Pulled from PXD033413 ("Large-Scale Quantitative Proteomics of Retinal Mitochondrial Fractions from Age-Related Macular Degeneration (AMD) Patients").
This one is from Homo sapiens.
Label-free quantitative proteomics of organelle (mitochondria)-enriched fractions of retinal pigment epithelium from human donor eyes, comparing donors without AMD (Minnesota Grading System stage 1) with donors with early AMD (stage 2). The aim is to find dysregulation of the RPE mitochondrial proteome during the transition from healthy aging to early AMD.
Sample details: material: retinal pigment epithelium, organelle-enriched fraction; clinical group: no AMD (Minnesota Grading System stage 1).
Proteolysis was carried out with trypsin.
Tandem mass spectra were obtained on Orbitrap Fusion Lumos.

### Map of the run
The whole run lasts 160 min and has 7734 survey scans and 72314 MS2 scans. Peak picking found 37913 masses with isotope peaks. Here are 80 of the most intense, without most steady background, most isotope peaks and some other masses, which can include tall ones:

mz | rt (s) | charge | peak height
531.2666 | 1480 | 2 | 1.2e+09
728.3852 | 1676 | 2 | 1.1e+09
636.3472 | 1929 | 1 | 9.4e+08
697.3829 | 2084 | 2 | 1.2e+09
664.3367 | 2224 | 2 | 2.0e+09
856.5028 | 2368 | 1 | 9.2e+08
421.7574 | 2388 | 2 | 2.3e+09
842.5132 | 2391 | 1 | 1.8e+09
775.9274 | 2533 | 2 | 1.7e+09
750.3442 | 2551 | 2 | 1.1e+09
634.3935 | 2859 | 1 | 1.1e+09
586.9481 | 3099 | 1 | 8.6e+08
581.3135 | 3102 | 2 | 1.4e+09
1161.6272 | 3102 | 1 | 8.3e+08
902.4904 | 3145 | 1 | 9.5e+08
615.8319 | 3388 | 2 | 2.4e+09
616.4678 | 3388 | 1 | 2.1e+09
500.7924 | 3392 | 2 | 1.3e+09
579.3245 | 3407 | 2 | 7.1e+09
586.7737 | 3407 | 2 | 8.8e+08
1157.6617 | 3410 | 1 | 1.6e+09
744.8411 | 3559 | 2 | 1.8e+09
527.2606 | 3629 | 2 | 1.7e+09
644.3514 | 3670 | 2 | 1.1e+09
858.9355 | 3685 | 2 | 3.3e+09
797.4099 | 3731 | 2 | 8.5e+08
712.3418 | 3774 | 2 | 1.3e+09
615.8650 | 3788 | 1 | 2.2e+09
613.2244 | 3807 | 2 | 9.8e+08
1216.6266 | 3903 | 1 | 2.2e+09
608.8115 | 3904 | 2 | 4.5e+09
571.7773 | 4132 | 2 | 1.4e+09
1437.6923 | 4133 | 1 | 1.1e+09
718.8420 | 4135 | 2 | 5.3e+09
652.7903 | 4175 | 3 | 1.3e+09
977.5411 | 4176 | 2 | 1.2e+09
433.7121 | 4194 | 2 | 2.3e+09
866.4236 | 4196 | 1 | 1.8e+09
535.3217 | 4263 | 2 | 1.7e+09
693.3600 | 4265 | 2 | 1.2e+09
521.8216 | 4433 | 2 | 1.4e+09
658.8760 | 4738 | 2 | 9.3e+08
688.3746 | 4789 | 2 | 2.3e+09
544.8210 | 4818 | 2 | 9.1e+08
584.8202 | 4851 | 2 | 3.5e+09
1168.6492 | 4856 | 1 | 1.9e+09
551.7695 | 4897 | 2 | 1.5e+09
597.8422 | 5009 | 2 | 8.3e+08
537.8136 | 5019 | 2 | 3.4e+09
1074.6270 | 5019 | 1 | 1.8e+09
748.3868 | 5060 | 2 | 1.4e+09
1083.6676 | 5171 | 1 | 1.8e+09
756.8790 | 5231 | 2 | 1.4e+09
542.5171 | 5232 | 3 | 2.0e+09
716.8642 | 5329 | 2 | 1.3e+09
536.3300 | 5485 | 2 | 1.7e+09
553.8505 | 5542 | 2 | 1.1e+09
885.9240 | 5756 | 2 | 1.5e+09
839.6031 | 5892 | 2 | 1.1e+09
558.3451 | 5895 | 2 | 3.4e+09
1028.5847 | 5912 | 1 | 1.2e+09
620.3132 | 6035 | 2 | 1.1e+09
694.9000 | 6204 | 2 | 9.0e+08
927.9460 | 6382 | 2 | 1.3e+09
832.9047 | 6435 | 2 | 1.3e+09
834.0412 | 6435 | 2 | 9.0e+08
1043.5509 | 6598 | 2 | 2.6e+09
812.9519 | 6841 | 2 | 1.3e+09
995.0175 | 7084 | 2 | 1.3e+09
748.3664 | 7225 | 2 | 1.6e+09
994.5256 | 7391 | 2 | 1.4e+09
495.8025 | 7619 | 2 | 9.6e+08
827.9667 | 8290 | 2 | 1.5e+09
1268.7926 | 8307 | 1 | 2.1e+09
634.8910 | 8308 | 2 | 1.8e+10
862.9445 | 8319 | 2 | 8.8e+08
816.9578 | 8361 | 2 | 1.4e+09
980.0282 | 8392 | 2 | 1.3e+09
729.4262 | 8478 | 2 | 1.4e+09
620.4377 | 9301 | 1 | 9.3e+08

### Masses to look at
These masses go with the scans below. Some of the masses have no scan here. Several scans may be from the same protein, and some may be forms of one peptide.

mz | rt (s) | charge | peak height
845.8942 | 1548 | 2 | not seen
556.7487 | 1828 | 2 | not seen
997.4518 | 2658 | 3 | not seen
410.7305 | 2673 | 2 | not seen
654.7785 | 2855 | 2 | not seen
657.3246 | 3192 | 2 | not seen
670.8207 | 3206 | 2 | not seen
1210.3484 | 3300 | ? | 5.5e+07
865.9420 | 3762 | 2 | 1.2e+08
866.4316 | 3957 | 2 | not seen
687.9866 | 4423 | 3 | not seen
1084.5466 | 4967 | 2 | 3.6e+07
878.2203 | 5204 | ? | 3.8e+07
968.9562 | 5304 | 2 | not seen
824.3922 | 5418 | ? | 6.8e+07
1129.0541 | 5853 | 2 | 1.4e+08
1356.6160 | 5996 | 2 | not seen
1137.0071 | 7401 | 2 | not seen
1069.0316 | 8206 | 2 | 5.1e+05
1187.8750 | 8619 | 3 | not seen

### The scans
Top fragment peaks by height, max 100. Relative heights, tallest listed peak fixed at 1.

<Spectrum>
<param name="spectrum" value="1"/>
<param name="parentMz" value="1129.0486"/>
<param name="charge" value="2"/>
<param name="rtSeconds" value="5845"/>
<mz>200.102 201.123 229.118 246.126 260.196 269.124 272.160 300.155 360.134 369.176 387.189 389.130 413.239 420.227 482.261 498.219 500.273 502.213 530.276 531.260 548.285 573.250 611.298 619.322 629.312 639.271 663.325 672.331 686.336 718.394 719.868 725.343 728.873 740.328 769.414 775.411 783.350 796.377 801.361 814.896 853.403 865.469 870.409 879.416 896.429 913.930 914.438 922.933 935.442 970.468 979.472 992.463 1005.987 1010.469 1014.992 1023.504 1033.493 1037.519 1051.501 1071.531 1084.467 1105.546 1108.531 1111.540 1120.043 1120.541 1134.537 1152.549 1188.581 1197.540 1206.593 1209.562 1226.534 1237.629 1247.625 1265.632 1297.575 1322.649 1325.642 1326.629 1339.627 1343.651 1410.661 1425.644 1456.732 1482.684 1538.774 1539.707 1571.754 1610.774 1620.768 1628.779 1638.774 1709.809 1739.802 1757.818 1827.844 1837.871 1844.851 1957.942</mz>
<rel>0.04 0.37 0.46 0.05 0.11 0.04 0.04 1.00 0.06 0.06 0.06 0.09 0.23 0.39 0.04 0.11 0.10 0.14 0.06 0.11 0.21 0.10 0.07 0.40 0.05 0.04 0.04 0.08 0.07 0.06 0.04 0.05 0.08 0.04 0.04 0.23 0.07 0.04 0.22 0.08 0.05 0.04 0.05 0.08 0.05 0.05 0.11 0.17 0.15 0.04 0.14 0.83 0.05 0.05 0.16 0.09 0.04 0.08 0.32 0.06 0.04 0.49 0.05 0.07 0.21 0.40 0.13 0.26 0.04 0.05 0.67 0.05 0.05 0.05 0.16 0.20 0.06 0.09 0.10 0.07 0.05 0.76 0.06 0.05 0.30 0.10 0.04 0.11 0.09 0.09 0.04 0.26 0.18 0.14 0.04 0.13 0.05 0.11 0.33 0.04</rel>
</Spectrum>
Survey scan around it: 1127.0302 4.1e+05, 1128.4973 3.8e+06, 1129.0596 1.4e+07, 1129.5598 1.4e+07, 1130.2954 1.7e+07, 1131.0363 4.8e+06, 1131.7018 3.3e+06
Matched peaks: 260.196 [y2], 420.227 [y3], 548.285 [y4], 619.322 [y5], 718.394 [y6], 775.411 [y7], 935.442 [y8], 992.463 [y9], 1105.546 [y10], 1206.593 [y11], 1343.651 [y12], 672.331 [y12 2+], 1456.732 [y13], 728.873 [y13 2+], 1571.754 [y14], 1628.779 [y15], 814.896 [y15 2+], 1757.818 [y16], 879.416 [y16 2+], 1844.851 [y17], 922.933 [y17 2+], 1957.942 [y18], 979.472 [y18 2+], 1014.992 [y19 2+], 1071.531 [y20 2+], 229.118 [b2], 300.155 [b3], 413.239 [b4], 500.273 [b5], 629.312 [b6], 686.336 [b7], 801.361 [b8], 914.438 [b9], 1051.501 [b10], 1152.549 [b11], 1265.632 [b12], 1322.649 [b13], 1482.684 [b14], 1539.707 [b15], 1638.774 [b16], 1709.809 [b17], 1837.871 [b18], 530.276 [y4-H2O], 531.260 [y4-NH3], 1188.581 [y11-H2O], 1325.642 [y12-H2O], 1326.629 [y12-NH3], 663.325 [y12-H2O 2+], 719.868 [y13-H2O 2+], 1610.774 [y15-H2O], 1739.802 [y16-H2O], 870.409 [y16-H2O 2+], 1827.844 [y17-NH3], 913.930 [y17-H2O 2+], 970.468 [y18-H2O 2+], 1005.987 [y19-H2O 2+], 482.261 [b5-H2O], 611.298 [b6-H2O], 783.350 [b8-H2O], 896.429 [b9-H2O], 1033.493 [b10-H2O], 1134.537 [b11-H2O], 1247.625 [b12-H2O], 1620.768 [b16-H2O], 201.123 [a2], 272.160 [a3], 1023.504 [a10], 1120.043 [parent-H2O 2+], 1120.541 [parent-NH3 2+], 200.102 [internal-AQ], 360.134 [internal-AQC(cam)], 387.189 [internal-LSEG], 389.130 [internal-SEGD]
Rank 1: DLALSEGDIHTLGC(cam)GVAQC(cam)LK
Probability correct: 99%

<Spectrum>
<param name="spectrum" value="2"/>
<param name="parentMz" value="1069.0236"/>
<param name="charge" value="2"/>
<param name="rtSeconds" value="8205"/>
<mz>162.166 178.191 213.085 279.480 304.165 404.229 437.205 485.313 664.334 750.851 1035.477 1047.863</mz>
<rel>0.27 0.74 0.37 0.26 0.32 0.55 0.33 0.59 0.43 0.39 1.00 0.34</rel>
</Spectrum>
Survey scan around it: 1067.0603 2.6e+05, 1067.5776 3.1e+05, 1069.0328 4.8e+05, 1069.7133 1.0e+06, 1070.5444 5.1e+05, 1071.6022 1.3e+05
Matched peaks: 437.205 [y4], 664.334 [y7], 1035.477 [b10], 304.165 [internal-FGV]
Rank 1: GATDIDKNGYPDLIVGAFGVD
Probability correct: 60%
Next best: another sequence or form (40%)

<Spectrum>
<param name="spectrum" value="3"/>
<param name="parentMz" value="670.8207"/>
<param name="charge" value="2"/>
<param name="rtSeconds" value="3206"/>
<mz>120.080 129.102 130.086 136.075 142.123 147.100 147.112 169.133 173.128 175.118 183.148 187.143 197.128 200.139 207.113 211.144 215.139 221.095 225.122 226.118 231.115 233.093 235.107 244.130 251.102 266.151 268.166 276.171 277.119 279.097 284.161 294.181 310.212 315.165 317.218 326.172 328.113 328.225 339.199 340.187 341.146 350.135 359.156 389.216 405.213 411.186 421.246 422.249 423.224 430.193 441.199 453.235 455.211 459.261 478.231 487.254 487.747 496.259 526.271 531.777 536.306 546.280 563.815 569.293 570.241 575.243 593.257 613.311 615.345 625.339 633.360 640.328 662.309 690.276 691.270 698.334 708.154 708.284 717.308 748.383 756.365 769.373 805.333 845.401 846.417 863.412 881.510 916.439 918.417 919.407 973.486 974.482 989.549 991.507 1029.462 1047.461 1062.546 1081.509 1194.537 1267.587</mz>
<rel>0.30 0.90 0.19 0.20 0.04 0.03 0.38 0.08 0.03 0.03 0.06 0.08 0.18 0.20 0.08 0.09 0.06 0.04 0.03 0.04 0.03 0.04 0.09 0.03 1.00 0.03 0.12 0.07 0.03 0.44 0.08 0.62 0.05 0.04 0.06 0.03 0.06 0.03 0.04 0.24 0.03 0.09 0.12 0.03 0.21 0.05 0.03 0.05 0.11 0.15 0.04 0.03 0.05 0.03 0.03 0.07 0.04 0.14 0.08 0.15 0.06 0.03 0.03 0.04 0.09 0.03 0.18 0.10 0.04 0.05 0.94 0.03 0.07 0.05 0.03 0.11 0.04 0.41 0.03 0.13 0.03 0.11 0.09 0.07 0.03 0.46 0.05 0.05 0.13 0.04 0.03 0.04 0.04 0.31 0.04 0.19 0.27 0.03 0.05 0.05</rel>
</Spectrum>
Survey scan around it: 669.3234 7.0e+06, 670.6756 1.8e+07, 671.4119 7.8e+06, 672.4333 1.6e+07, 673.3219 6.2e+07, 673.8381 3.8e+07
Matched peaks: 147.112 [y1], 294.181 [y2], 423.224 [y3], 536.306 [y4], 633.360 [y5], 748.383 [y6], 863.412 [y7], 991.507 [y8], 496.259 [y8 2+], 1062.546 [y9], 531.777 [y9 2+], 613.311 [y10 2+], 279.097 [b2], 350.135 [b3], 478.231 [b4], 593.257 [b5], 708.284 [b6], 805.333 [b7], 918.417 [b8], 1047.461 [b9], 1194.537 [b10], 129.102 [y1-H2O], 130.086 [y1-NH3], 276.171 [y2-H2O], 405.213 [y3-H2O], 615.345 [y5-H2O], 845.401 [y7-H2O], 973.486 [y8-H2O], 974.482 [y8-NH3], 487.254 [y8-H2O 2+], 487.747 [y8-NH3 2+], 575.243 [b5-H2O], 690.276 [b6-H2O], 1029.462 [b9-H2O], 251.102 [a2], 662.309 [parent-NH3 2+], 183.148 [internal-PL-CO], 200.139 [internal-AK], 207.113 [internal-YA-CO], 211.144 [internal-PL], 235.107 [internal-YA], 244.130 [internal-KD], 277.119 [internal-EF], 315.165 [internal-AKD], 326.172 [internal-DPL], 328.113 [internal-DDP], 340.187 [internal-PLE], 359.156 [internal-KDD], 430.193 [internal-AKDD], 441.199 [internal-DDPL], 455.211 [internal-DPLE], 120.080 [F immonium], 136.075 [Y immonium]
Rank 1: DYAKDDPLEFK
Probability correct: 99%

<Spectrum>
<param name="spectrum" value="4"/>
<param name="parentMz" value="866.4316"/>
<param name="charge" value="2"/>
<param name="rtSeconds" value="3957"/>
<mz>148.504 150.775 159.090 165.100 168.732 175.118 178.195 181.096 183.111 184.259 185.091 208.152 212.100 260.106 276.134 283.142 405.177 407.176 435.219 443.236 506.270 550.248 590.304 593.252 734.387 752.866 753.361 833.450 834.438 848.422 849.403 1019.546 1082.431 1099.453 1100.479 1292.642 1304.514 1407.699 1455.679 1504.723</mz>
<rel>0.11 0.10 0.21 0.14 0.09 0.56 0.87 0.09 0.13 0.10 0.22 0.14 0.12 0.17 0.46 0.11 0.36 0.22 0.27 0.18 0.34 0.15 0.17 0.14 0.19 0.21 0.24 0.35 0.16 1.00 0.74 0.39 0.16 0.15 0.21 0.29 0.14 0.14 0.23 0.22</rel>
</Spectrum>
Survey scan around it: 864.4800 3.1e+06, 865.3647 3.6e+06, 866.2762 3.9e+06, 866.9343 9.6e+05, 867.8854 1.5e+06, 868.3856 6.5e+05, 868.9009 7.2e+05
Matched peaks: 175.118 [y1], 506.270 [y4], 734.387 [y6], 833.450 [y7], 1019.546 [y9], 1292.642 [y12], 1504.723 [y14], 752.866 [y14 2+], 753.361 [y14 2+ 13C]
Rank 1: INPDGSQ(deam)SVVEVPYAR
Probability correct: 95%

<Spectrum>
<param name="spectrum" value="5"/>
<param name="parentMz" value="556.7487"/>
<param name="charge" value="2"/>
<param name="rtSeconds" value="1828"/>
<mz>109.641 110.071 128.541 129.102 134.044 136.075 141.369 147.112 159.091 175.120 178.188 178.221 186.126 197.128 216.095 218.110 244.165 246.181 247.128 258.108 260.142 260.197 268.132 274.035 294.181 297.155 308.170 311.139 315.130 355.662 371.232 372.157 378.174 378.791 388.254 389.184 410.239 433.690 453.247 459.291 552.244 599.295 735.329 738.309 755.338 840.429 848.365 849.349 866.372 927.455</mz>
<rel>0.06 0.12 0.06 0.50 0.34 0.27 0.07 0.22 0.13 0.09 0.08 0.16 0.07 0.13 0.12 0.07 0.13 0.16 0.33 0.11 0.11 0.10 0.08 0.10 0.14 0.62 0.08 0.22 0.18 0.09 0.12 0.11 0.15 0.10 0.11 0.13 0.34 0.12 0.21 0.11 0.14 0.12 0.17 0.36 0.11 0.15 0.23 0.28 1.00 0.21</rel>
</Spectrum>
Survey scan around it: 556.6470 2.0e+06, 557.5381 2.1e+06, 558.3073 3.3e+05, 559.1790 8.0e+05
Matched peaks: 134.044 [y1], 247.128 [y2], 260.142 [b2], 389.184 [b3], 552.244 [b4], 738.309 [b6], 866.372 [b7], 433.690 [b7 2+], 372.157 [b3-NH3], 848.365 [b7-H2O], 849.349 [b7-NH3], 315.130 [internal-GEQ], 136.075 [Y immonium]
Rank 1: MKEYGEQID
Probability correct: 98%

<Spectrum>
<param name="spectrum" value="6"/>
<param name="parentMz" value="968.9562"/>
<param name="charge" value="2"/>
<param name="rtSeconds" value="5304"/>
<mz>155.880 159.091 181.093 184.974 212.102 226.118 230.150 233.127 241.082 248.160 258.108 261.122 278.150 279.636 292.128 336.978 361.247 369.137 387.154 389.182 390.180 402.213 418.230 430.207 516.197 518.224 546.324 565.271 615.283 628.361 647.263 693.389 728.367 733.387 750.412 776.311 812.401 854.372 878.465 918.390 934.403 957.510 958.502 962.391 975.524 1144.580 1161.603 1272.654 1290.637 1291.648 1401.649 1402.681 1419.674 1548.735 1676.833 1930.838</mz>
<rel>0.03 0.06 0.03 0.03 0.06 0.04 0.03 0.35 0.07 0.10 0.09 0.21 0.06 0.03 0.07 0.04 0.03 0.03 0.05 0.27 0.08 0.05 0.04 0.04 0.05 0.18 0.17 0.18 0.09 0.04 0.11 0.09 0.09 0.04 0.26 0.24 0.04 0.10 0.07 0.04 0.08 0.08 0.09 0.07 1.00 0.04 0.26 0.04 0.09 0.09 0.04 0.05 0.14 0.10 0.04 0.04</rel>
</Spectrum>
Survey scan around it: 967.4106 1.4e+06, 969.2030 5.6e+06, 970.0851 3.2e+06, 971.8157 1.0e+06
Matched peaks: no ion series assigned
Rank 1: unassigned

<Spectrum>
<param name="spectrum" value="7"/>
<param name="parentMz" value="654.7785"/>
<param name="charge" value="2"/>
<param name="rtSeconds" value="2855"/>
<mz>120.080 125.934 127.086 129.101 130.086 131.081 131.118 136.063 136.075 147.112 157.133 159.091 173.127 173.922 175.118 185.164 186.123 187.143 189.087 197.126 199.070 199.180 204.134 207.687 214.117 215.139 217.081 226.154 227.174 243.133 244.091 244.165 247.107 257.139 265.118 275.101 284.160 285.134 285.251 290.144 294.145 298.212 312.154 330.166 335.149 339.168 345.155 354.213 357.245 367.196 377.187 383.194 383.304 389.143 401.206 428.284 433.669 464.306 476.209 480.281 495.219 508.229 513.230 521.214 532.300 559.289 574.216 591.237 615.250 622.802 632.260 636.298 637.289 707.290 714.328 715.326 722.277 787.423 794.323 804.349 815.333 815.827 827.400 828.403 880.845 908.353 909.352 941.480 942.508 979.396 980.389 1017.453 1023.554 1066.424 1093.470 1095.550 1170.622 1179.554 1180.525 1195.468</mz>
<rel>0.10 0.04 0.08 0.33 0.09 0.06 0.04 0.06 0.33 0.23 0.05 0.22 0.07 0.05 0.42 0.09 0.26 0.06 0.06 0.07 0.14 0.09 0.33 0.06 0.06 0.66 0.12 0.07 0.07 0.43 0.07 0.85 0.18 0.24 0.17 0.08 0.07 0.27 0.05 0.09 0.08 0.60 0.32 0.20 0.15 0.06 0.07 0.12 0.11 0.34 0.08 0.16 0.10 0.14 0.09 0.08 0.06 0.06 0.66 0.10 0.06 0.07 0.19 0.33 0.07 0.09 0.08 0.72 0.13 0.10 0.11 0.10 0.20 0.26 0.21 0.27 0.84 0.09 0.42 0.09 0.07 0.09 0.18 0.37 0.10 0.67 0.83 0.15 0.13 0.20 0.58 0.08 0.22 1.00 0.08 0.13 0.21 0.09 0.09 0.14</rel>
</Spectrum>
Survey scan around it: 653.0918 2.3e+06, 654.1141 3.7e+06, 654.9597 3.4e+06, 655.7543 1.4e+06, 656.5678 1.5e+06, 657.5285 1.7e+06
Matched peaks: 175.118 [y1], 290.144 [y2], 476.209 [y4], 591.237 [y5], 722.277 [y6], 908.353 [y7], 979.396 [y8], 1066.424 [y9], 1195.468 [y10], 243.133 [b2], 330.166 [b3], 401.206 [b4], 574.216 [y5-NH3], 312.154 [b3-H2O], 383.194 [b4-H2O], 815.333 [b7-H2O], 215.139 [a2], 345.155 [internal-SAW], 159.091 [W immonium]
Rank 1: IESAWMN(deam)GEDR
Probability correct: 99%

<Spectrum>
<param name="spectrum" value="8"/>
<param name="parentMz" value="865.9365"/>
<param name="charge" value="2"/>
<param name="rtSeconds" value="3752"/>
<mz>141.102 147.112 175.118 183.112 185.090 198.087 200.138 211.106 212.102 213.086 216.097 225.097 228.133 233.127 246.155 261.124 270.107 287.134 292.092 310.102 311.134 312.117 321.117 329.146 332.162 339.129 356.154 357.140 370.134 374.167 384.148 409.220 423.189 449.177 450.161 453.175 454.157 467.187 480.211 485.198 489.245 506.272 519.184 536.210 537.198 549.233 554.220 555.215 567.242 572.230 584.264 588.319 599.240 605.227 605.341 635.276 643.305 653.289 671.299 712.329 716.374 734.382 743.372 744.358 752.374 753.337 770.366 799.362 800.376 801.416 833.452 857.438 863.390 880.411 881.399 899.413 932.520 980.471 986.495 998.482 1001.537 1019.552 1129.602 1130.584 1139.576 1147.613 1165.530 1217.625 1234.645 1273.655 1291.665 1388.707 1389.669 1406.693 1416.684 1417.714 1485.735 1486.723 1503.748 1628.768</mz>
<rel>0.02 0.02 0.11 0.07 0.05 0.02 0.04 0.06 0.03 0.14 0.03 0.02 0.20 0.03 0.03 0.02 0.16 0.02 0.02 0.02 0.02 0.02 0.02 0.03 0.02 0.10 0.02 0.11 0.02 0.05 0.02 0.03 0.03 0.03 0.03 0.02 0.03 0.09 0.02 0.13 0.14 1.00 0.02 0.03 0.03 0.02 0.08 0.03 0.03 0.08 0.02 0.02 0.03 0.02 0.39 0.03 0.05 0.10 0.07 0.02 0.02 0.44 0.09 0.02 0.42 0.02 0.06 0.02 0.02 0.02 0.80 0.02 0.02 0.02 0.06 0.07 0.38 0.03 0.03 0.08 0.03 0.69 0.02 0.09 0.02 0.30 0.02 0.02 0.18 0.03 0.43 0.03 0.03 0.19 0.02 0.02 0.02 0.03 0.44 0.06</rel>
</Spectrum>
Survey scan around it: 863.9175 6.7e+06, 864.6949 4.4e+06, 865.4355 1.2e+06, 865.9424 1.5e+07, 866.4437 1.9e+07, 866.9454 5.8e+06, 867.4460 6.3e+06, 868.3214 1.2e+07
Relative to scan 4, this peptide measures about 0.99 Da lighter. Recurring here: scan 4's y1, y4, y6, y7 and y9. Moved by the same mass, divided by the ion's charge: that scan's y12 to 1291.665, y14 to 1503.748, y14 2+ to 752.374.
Matched peaks: 175.118 [y1], 246.155 [y2], 409.220 [y3], 506.272 [y4], 605.341 [y5], 734.382 [y6], 833.452 [y7], 932.520 [y8], 1019.552 [y9], 1147.613 [y10], 1234.645 [y11], 1291.665 [y12], 1406.693 [y13], 1503.748 [y14], 752.374 [y14 2+], 228.133 [b2], 584.264 [b6], 712.329 [b7], 799.362 [b8], 1485.735 [b14], 489.245 [y4-NH3], 588.319 [y5-NH3], 716.374 [y6-H2O], 1001.537 [y9-H2O], 1129.602 [y10-H2O], 1130.584 [y10-NH3], 1217.625 [y11-NH3], 1273.655 [y12-H2O], 1389.669 [y13-NH3], 1486.723 [y14-NH3], 743.372 [y14-H2O 2+], 211.106 [b2-NH3], 423.189 [b4-NH3], 480.211 [b5-NH3], 567.242 [b6-NH3], 880.411 [b9-H2O], 881.399 [b9-NH3], 980.471 [b10-NH3], 200.138 [a2], 185.090 [internal-PD-CO], 198.087 [internal-SQ-H2O], 212.102 [internal-NP], 213.086 [internal-PD], 216.097 [internal-SQ], 233.127 [internal-PY-CO], 261.124 [internal-PY], 270.107 [internal-PDG], 332.162 [internal-PYA], 357.140 [internal-PDGS], 485.198 [internal-PDGSQ], 572.230 [internal-PDGSQS]
Rank 1: INPDGSQSVVEVPYAR
Probability correct: 99%

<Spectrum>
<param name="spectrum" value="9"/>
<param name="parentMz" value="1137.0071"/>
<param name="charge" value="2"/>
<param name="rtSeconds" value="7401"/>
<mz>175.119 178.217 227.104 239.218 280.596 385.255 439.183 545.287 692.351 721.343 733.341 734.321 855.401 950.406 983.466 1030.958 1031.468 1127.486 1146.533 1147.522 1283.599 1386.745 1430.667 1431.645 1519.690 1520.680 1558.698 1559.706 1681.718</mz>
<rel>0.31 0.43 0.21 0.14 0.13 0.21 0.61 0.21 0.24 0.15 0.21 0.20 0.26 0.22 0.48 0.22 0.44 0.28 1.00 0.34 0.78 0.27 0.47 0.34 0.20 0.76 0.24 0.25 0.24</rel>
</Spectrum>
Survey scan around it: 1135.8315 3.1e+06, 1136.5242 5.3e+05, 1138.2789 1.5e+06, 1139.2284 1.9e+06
Matched peaks: 175.119 [y1], 385.255 [y3], 545.287 [y4], 692.351 [y5], 855.401 [y6], 983.466 [y7], 1146.533 [y8], 1283.599 [y9], 1430.667 [y10], 1558.698 [y11], 1030.958 [y15 2+], 439.183 [b4], 1127.486 [b9], 227.104 [internal-PE], 1031.468 [y15 2+ 13C], 1559.706 [y11 13C]
Rank 1: (pyro)-QTPEFEQFHYQYFC(cam)PLR
Probability correct: 99%

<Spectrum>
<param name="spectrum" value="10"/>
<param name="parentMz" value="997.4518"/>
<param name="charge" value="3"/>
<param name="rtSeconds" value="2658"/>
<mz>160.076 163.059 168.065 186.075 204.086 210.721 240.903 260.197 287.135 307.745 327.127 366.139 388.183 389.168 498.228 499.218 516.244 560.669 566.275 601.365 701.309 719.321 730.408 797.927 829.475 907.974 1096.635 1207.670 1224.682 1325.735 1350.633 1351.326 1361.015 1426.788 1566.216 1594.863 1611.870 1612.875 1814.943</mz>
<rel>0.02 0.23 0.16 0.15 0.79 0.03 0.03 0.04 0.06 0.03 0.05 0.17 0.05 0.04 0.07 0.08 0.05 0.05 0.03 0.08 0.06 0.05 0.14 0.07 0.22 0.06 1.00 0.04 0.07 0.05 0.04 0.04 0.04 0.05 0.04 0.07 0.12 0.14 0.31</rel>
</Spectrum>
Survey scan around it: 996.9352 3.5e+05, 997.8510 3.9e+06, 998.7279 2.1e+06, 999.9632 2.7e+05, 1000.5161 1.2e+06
Matched peaks: 260.197 [y2], 601.365 [y6], 730.408 [y7], 829.475 [y8], 1096.635 [y11], 1224.682 [y12], 1325.735 [y13], 1426.788 [y14], 287.135 [b3], 388.183 [b4], 516.244 [b5], 1207.670 [y12-NH3], 498.228 [b5-H2O], 499.218 [b5-NH3], 168.065 [oxonium HexNAc-2H2O], 186.075 [oxonium HexNAc-H2O], 204.086 [oxonium HexNAc], 366.139 [oxonium HexHexNAc], 907.974 [Y1 2+], 1611.870 [Y0], 1814.943 [Y1], 1612.875 [Y0 13C]
Rank 1: AN(HexNAc2Hex6)TTQPGIVEGGQVLK
Probability correct: 90%

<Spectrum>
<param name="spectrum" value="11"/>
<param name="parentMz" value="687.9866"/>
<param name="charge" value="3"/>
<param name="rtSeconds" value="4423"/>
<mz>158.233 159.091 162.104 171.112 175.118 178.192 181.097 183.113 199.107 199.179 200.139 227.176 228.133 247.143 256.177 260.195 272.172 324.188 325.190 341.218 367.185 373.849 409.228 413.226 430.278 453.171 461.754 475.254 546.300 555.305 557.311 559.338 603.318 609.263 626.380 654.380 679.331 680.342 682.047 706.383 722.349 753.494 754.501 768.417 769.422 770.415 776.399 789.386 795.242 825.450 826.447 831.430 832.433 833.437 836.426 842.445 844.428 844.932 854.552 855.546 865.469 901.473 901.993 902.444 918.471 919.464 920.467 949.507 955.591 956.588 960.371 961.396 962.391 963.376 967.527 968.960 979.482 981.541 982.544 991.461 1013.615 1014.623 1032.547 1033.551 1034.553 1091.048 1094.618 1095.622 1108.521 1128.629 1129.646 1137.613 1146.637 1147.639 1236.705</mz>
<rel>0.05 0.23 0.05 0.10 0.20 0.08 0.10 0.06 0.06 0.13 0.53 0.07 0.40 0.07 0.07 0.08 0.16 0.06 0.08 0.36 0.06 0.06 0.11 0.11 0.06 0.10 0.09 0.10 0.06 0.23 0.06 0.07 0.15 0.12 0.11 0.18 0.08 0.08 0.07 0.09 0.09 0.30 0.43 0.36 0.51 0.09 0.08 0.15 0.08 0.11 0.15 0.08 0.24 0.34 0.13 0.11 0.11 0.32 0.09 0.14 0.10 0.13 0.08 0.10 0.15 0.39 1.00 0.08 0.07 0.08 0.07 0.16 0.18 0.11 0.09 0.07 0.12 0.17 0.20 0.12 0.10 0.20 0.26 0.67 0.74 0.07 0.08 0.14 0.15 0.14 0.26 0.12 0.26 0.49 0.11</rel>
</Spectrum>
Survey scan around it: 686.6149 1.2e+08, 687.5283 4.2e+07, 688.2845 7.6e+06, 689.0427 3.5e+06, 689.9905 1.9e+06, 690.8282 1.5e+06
Matched peaks: 175.118 [y1], 272.172 [y2], 409.228 [y3], 546.300 [y4], 603.318 [y5], 789.386 [y6], 991.461 [y8], 844.428 [y13 2+], 159.091 [W immonium]
Rank 1: MNEHLLFWSDWGHHPR
Probability correct: 90%
Another precursor seems to contribute: VRAPMVNPTLGVHEADLLK (3+), giving 256.177 [b2], 654.380 [b6], 768.417 [b7], 825.450 [y7], 981.541 [y9]

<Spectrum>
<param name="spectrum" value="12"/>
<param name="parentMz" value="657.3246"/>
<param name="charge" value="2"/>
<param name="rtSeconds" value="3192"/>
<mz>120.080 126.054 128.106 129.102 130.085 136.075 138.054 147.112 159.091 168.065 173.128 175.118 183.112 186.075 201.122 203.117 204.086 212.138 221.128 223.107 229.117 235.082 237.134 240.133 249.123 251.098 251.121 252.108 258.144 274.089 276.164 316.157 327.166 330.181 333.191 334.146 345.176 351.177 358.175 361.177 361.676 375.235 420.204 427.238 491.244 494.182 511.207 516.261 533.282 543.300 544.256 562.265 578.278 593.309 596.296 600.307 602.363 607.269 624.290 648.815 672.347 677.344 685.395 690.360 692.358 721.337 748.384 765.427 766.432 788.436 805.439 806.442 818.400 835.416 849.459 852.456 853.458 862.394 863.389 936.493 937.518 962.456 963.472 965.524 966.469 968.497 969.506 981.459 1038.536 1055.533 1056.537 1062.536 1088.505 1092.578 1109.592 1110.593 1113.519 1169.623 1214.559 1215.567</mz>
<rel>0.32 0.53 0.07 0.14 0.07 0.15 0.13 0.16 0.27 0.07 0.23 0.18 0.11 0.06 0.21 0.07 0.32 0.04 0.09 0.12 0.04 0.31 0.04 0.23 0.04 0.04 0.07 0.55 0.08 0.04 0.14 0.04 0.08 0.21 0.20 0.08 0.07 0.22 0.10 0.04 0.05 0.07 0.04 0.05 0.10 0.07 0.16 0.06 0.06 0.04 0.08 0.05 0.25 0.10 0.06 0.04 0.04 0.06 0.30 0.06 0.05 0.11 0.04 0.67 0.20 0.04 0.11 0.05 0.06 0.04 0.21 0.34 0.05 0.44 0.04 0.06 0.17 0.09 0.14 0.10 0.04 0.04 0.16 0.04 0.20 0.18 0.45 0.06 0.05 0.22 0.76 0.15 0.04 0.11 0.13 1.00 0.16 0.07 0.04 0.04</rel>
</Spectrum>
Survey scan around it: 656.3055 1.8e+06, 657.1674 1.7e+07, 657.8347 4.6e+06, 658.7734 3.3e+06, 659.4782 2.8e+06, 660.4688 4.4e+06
Matched peaks: 147.112 [y1], 333.191 [y2], 593.309 [y4], 690.360 [y5], 963.472 [y7], 1062.536 [y8], 600.307 [y9 2+], 252.108 [b2], 351.177 [b3], 511.207 [b4], 624.290 [b5], 721.337 [b6], 361.177 [b6 2+], 818.400 [b7], 981.459 [b8], 129.102 [y1-H2O], 130.085 [y1-NH3], 235.082 [b2-NH3], 334.146 [b3-NH3], 494.182 [b4-NH3], 607.269 [b5-NH3], 596.296 [a5], 648.815 [parent-NH3 2+], 358.175 [internal-PPY], 544.256 [internal-PPYW], 136.075 [Y immonium], 159.091 [W immonium]
Rank 1: NHVC(cam)IPPYWK
Probability correct: 99%

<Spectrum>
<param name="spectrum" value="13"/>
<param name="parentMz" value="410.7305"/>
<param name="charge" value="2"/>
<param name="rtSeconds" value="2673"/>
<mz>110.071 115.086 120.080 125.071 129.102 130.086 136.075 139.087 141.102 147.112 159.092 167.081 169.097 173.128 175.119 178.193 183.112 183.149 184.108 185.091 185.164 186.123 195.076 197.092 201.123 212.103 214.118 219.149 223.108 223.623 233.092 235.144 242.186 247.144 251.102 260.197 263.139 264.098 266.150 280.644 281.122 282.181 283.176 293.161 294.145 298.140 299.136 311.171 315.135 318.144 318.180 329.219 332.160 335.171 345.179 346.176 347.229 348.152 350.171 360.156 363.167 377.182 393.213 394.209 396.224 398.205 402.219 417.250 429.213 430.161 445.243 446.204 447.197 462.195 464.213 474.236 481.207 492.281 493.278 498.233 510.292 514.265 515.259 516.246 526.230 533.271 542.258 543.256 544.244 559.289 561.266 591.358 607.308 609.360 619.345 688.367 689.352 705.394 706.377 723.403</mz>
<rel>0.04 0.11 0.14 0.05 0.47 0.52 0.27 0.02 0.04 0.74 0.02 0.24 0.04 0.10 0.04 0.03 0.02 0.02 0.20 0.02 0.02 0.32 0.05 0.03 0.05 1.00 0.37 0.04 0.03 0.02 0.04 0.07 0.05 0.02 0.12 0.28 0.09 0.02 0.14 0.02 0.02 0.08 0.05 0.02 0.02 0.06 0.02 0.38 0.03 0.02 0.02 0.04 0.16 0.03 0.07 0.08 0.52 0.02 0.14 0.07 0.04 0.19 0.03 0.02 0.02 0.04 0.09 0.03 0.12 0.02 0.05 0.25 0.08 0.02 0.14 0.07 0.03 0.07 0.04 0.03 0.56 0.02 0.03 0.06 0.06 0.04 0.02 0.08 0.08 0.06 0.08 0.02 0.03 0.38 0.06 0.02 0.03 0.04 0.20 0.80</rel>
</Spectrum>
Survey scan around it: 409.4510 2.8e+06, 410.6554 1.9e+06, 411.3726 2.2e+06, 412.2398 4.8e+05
Matched peaks: 147.112 [y1], 260.197 [y2], 347.229 [y3], 510.292 [y4], 609.360 [y5], 723.403 [y6], 212.103 [b2], 311.171 [b3], 474.236 [b4], 561.266 [b5], 129.102 [y1-H2O], 130.086 [y1-NH3], 242.186 [y2-H2O], 329.219 [y3-H2O], 492.281 [y4-H2O], 705.394 [y6-H2O], 706.377 [y6-NH3], 195.076 [b2-NH3], 293.161 [b3-H2O], 294.145 [b3-NH3], 543.256 [b5-H2O], 544.244 [b5-NH3], 184.108 [a2], 283.176 [a3], 533.271 [a5], 402.219 [parent-NH3 2+], 173.128 [internal-SI-CO], 183.112 [internal-SI-H2O], 186.123 [internal-NV-CO], 201.123 [internal-SI], 214.118 [internal-NV], 223.108 [internal-YS-CO], 233.092 [internal-YS-H2O], 235.144 [internal-VY-CO], 251.102 [internal-YS], 263.139 [internal-VY], 332.160 [internal-VYS-H2O], 350.171 [internal-VYS], 377.182 [internal-NVY], 464.213 [internal-NVYS], 136.075 [Y immonium]
Rank 1: PNVYSIK
Probability correct: 99%

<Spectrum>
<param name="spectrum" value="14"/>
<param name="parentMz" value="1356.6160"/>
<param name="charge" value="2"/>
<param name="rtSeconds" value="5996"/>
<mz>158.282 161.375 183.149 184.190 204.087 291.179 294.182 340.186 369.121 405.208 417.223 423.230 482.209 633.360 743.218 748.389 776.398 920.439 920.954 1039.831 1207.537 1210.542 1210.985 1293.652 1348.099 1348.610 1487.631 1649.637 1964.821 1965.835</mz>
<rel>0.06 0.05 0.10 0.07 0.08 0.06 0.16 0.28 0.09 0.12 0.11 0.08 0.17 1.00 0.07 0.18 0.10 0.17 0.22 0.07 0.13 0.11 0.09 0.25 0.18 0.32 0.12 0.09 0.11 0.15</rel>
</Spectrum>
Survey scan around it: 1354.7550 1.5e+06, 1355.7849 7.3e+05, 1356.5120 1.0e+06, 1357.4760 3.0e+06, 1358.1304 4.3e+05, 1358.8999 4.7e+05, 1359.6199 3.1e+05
Matched peaks: 294.182 [y2], 423.230 [y3], 633.360 [y5], 748.389 [y6], 920.439 [y16 2+], 369.121 [b3], 482.209 [b4], 1487.631 [b13], 1964.821 [b17], 405.208 [y3-H2O], 1348.099 [parent-NH3 2+], 340.186 [internal-PIE], 1348.610 [parent-NH3 2+ 13C], 1965.835 [b17 13C]
Rank 1: C(cam)Q(-nh3)PIEFDATGNRDYAKDDPLEFK
Probability correct: 35%
Next best: another sequence or form (65%)

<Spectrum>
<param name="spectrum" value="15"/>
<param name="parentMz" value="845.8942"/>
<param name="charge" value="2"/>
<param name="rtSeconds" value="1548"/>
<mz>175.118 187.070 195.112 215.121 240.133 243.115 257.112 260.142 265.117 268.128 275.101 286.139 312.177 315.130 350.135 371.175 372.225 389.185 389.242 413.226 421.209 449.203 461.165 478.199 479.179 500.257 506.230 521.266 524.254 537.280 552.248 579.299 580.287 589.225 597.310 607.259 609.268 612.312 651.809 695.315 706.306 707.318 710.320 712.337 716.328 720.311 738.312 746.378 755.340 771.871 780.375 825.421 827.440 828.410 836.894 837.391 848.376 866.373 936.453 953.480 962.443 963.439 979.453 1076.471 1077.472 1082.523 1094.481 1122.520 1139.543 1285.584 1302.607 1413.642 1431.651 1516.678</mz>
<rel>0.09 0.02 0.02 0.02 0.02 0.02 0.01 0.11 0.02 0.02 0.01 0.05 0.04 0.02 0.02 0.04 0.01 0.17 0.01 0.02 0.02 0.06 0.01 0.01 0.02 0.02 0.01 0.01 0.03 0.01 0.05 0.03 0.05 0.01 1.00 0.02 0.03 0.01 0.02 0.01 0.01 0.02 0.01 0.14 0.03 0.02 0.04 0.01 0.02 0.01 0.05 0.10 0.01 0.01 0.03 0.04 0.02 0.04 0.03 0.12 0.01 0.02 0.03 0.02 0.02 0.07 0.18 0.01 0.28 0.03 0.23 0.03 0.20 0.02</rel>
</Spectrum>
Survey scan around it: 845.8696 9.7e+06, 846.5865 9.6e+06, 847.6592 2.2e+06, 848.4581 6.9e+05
Compared with scan 5, the neutral mass is about 578.29 Da heavier. The peaks in common include that scan's b2, b3, b4, b6 and b7. Shifted by that mass: that scan's y1 to 712.337 (y6 here), y2 to 825.421 (y7 here).
Matched peaks: 175.118 [y1], 312.177 [y2], 413.226 [y3], 500.257 [y4], 597.310 [y5], 712.337 [y6], 825.421 [y7], 953.480 [y8], 1082.523 [y9], 1139.543 [y10], 1302.607 [y11], 651.809 [y11 2+], 1431.651 [y12], 716.328 [y12 2+], 780.375 [y13 2+], 260.142 [b2], 389.185 [b3], 552.248 [b4], 609.268 [b5], 738.312 [b6], 866.373 [b7], 979.453 [b8], 1094.481 [b9], 1516.678 [b13], 579.299 [y5-H2O], 580.287 [y5-NH3], 695.315 [y6-NH3], 936.453 [y8-NH3], 1122.520 [y10-NH3], 1285.584 [y11-NH3], 1413.642 [y12-H2O], 707.318 [y12-H2O 2+], 243.115 [b2-NH3], 371.175 [b3-H2O], 1076.471 [b9-H2O], 524.254 [a4], 710.320 [a6], 836.894 [parent-H2O 2+], 187.070 [internal-GE], 268.128 [internal-PST-H2O], 286.139 [internal-PST], 315.130 [internal-GEQ], 350.135 [internal-EYG], 421.209 [internal-KEY], 479.179 [internal-EYGE], 837.391 [parent-H2O 2+ 13C], 1077.472 [b9-H2O 13C]
Rank 1: MKEYGEQIDPSTHR
Probability correct: 99%

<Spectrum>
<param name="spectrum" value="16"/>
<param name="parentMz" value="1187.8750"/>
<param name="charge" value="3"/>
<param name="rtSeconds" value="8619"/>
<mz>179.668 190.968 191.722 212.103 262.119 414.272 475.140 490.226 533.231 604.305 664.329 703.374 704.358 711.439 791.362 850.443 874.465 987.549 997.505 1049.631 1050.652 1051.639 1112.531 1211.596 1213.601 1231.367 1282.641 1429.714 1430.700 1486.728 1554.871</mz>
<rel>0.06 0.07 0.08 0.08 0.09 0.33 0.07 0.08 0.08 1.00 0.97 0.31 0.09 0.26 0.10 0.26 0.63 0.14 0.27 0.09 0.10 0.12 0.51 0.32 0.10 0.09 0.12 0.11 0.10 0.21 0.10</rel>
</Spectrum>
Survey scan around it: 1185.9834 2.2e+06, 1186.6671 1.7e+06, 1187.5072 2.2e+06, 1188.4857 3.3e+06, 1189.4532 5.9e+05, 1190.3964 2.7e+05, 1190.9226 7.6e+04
Matched peaks: 604.305 [y6], 703.374 [y7], 850.443 [y8], 997.505 [y9], 1112.531 [y10], 1211.596 [y11], 1282.641 [y12], 1429.714 [y13], 1486.728 [y14], 262.119 [b2], 490.226 [b4], 791.362 [b7]
Rank 1: FNLDVDSPAEYSGPEGSYFGFAVDFFVPSASSR
Probability correct: 90%

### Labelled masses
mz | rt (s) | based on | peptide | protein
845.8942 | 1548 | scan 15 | MKEYGEQIDPSTHR | CNPY2
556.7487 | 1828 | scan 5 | MKEYGEQID | CNPY2
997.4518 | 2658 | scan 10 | AN(HexNAc2Hex6)TTQPGIVEGGQVLK | ITGAV
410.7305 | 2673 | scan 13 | PNVYSIK | ITGAV
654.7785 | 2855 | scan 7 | IESAWMN(deam)GEDR | LRP2
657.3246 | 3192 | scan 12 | NHVC(cam)IPPYWK | LRP2
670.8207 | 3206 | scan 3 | DYAKDDPLEFK | ITGAV
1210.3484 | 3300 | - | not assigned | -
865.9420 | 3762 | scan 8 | INPDGSQSVVEVPYAR | CNPY2
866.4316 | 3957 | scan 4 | INPDGSQ(deam)SVVEVPYAR | CNPY2
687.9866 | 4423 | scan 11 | MNEHLLFWSDWGHHPR | LRP2
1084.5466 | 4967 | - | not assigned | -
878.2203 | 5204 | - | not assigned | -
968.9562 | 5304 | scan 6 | not assigned | -
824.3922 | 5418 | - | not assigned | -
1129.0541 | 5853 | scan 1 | DLALSEGDIHTLGC(cam)GVAQC(cam)LK | ITGAV
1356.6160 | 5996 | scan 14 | C(cam)Q(-nh3)PIEFDATGNRDYAKDDPLEFK (only a guess) | ITGAV, if the peptide is right
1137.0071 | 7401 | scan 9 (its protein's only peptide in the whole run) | (pyro)-QTPEFEQFHYQYFC(cam)PLR | FRMD5 (rests on one peptide)
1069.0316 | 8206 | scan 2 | GATDIDKNGYPDLIVGAFGVD (uncertain) | ITGAV, if the peptide is right
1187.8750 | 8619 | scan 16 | FNLDVDSPAEYSGPEGSYFGFAVDFFVPSASSR | ITGAV

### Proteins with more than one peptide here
- Scans 1, 3, 10, 13 and 16: 5 peptides of Integrin alpha-V (ITGAV, P06756). These scans cover residues 31-63, 73-88, 109-119, 227-233 and 891-911 of its 1048 residues. Scans 2 and 14 may belong here too.
- Scans 4, 5, 8 and 15: 3 peptides of Protein canopy homolog 2 (CNPY2, Q9Y2B0). These scans cover residues 58-73 and 89-102 of its 182 residues.
- Scans 7, 11 and 12: 3 peptides of Low-density lipoprotein receptor-related protein 2 (LRP2, P98164). These scans cover residues 1563-1578, 3851-3860 and 4210-4220 of its 4655 residues.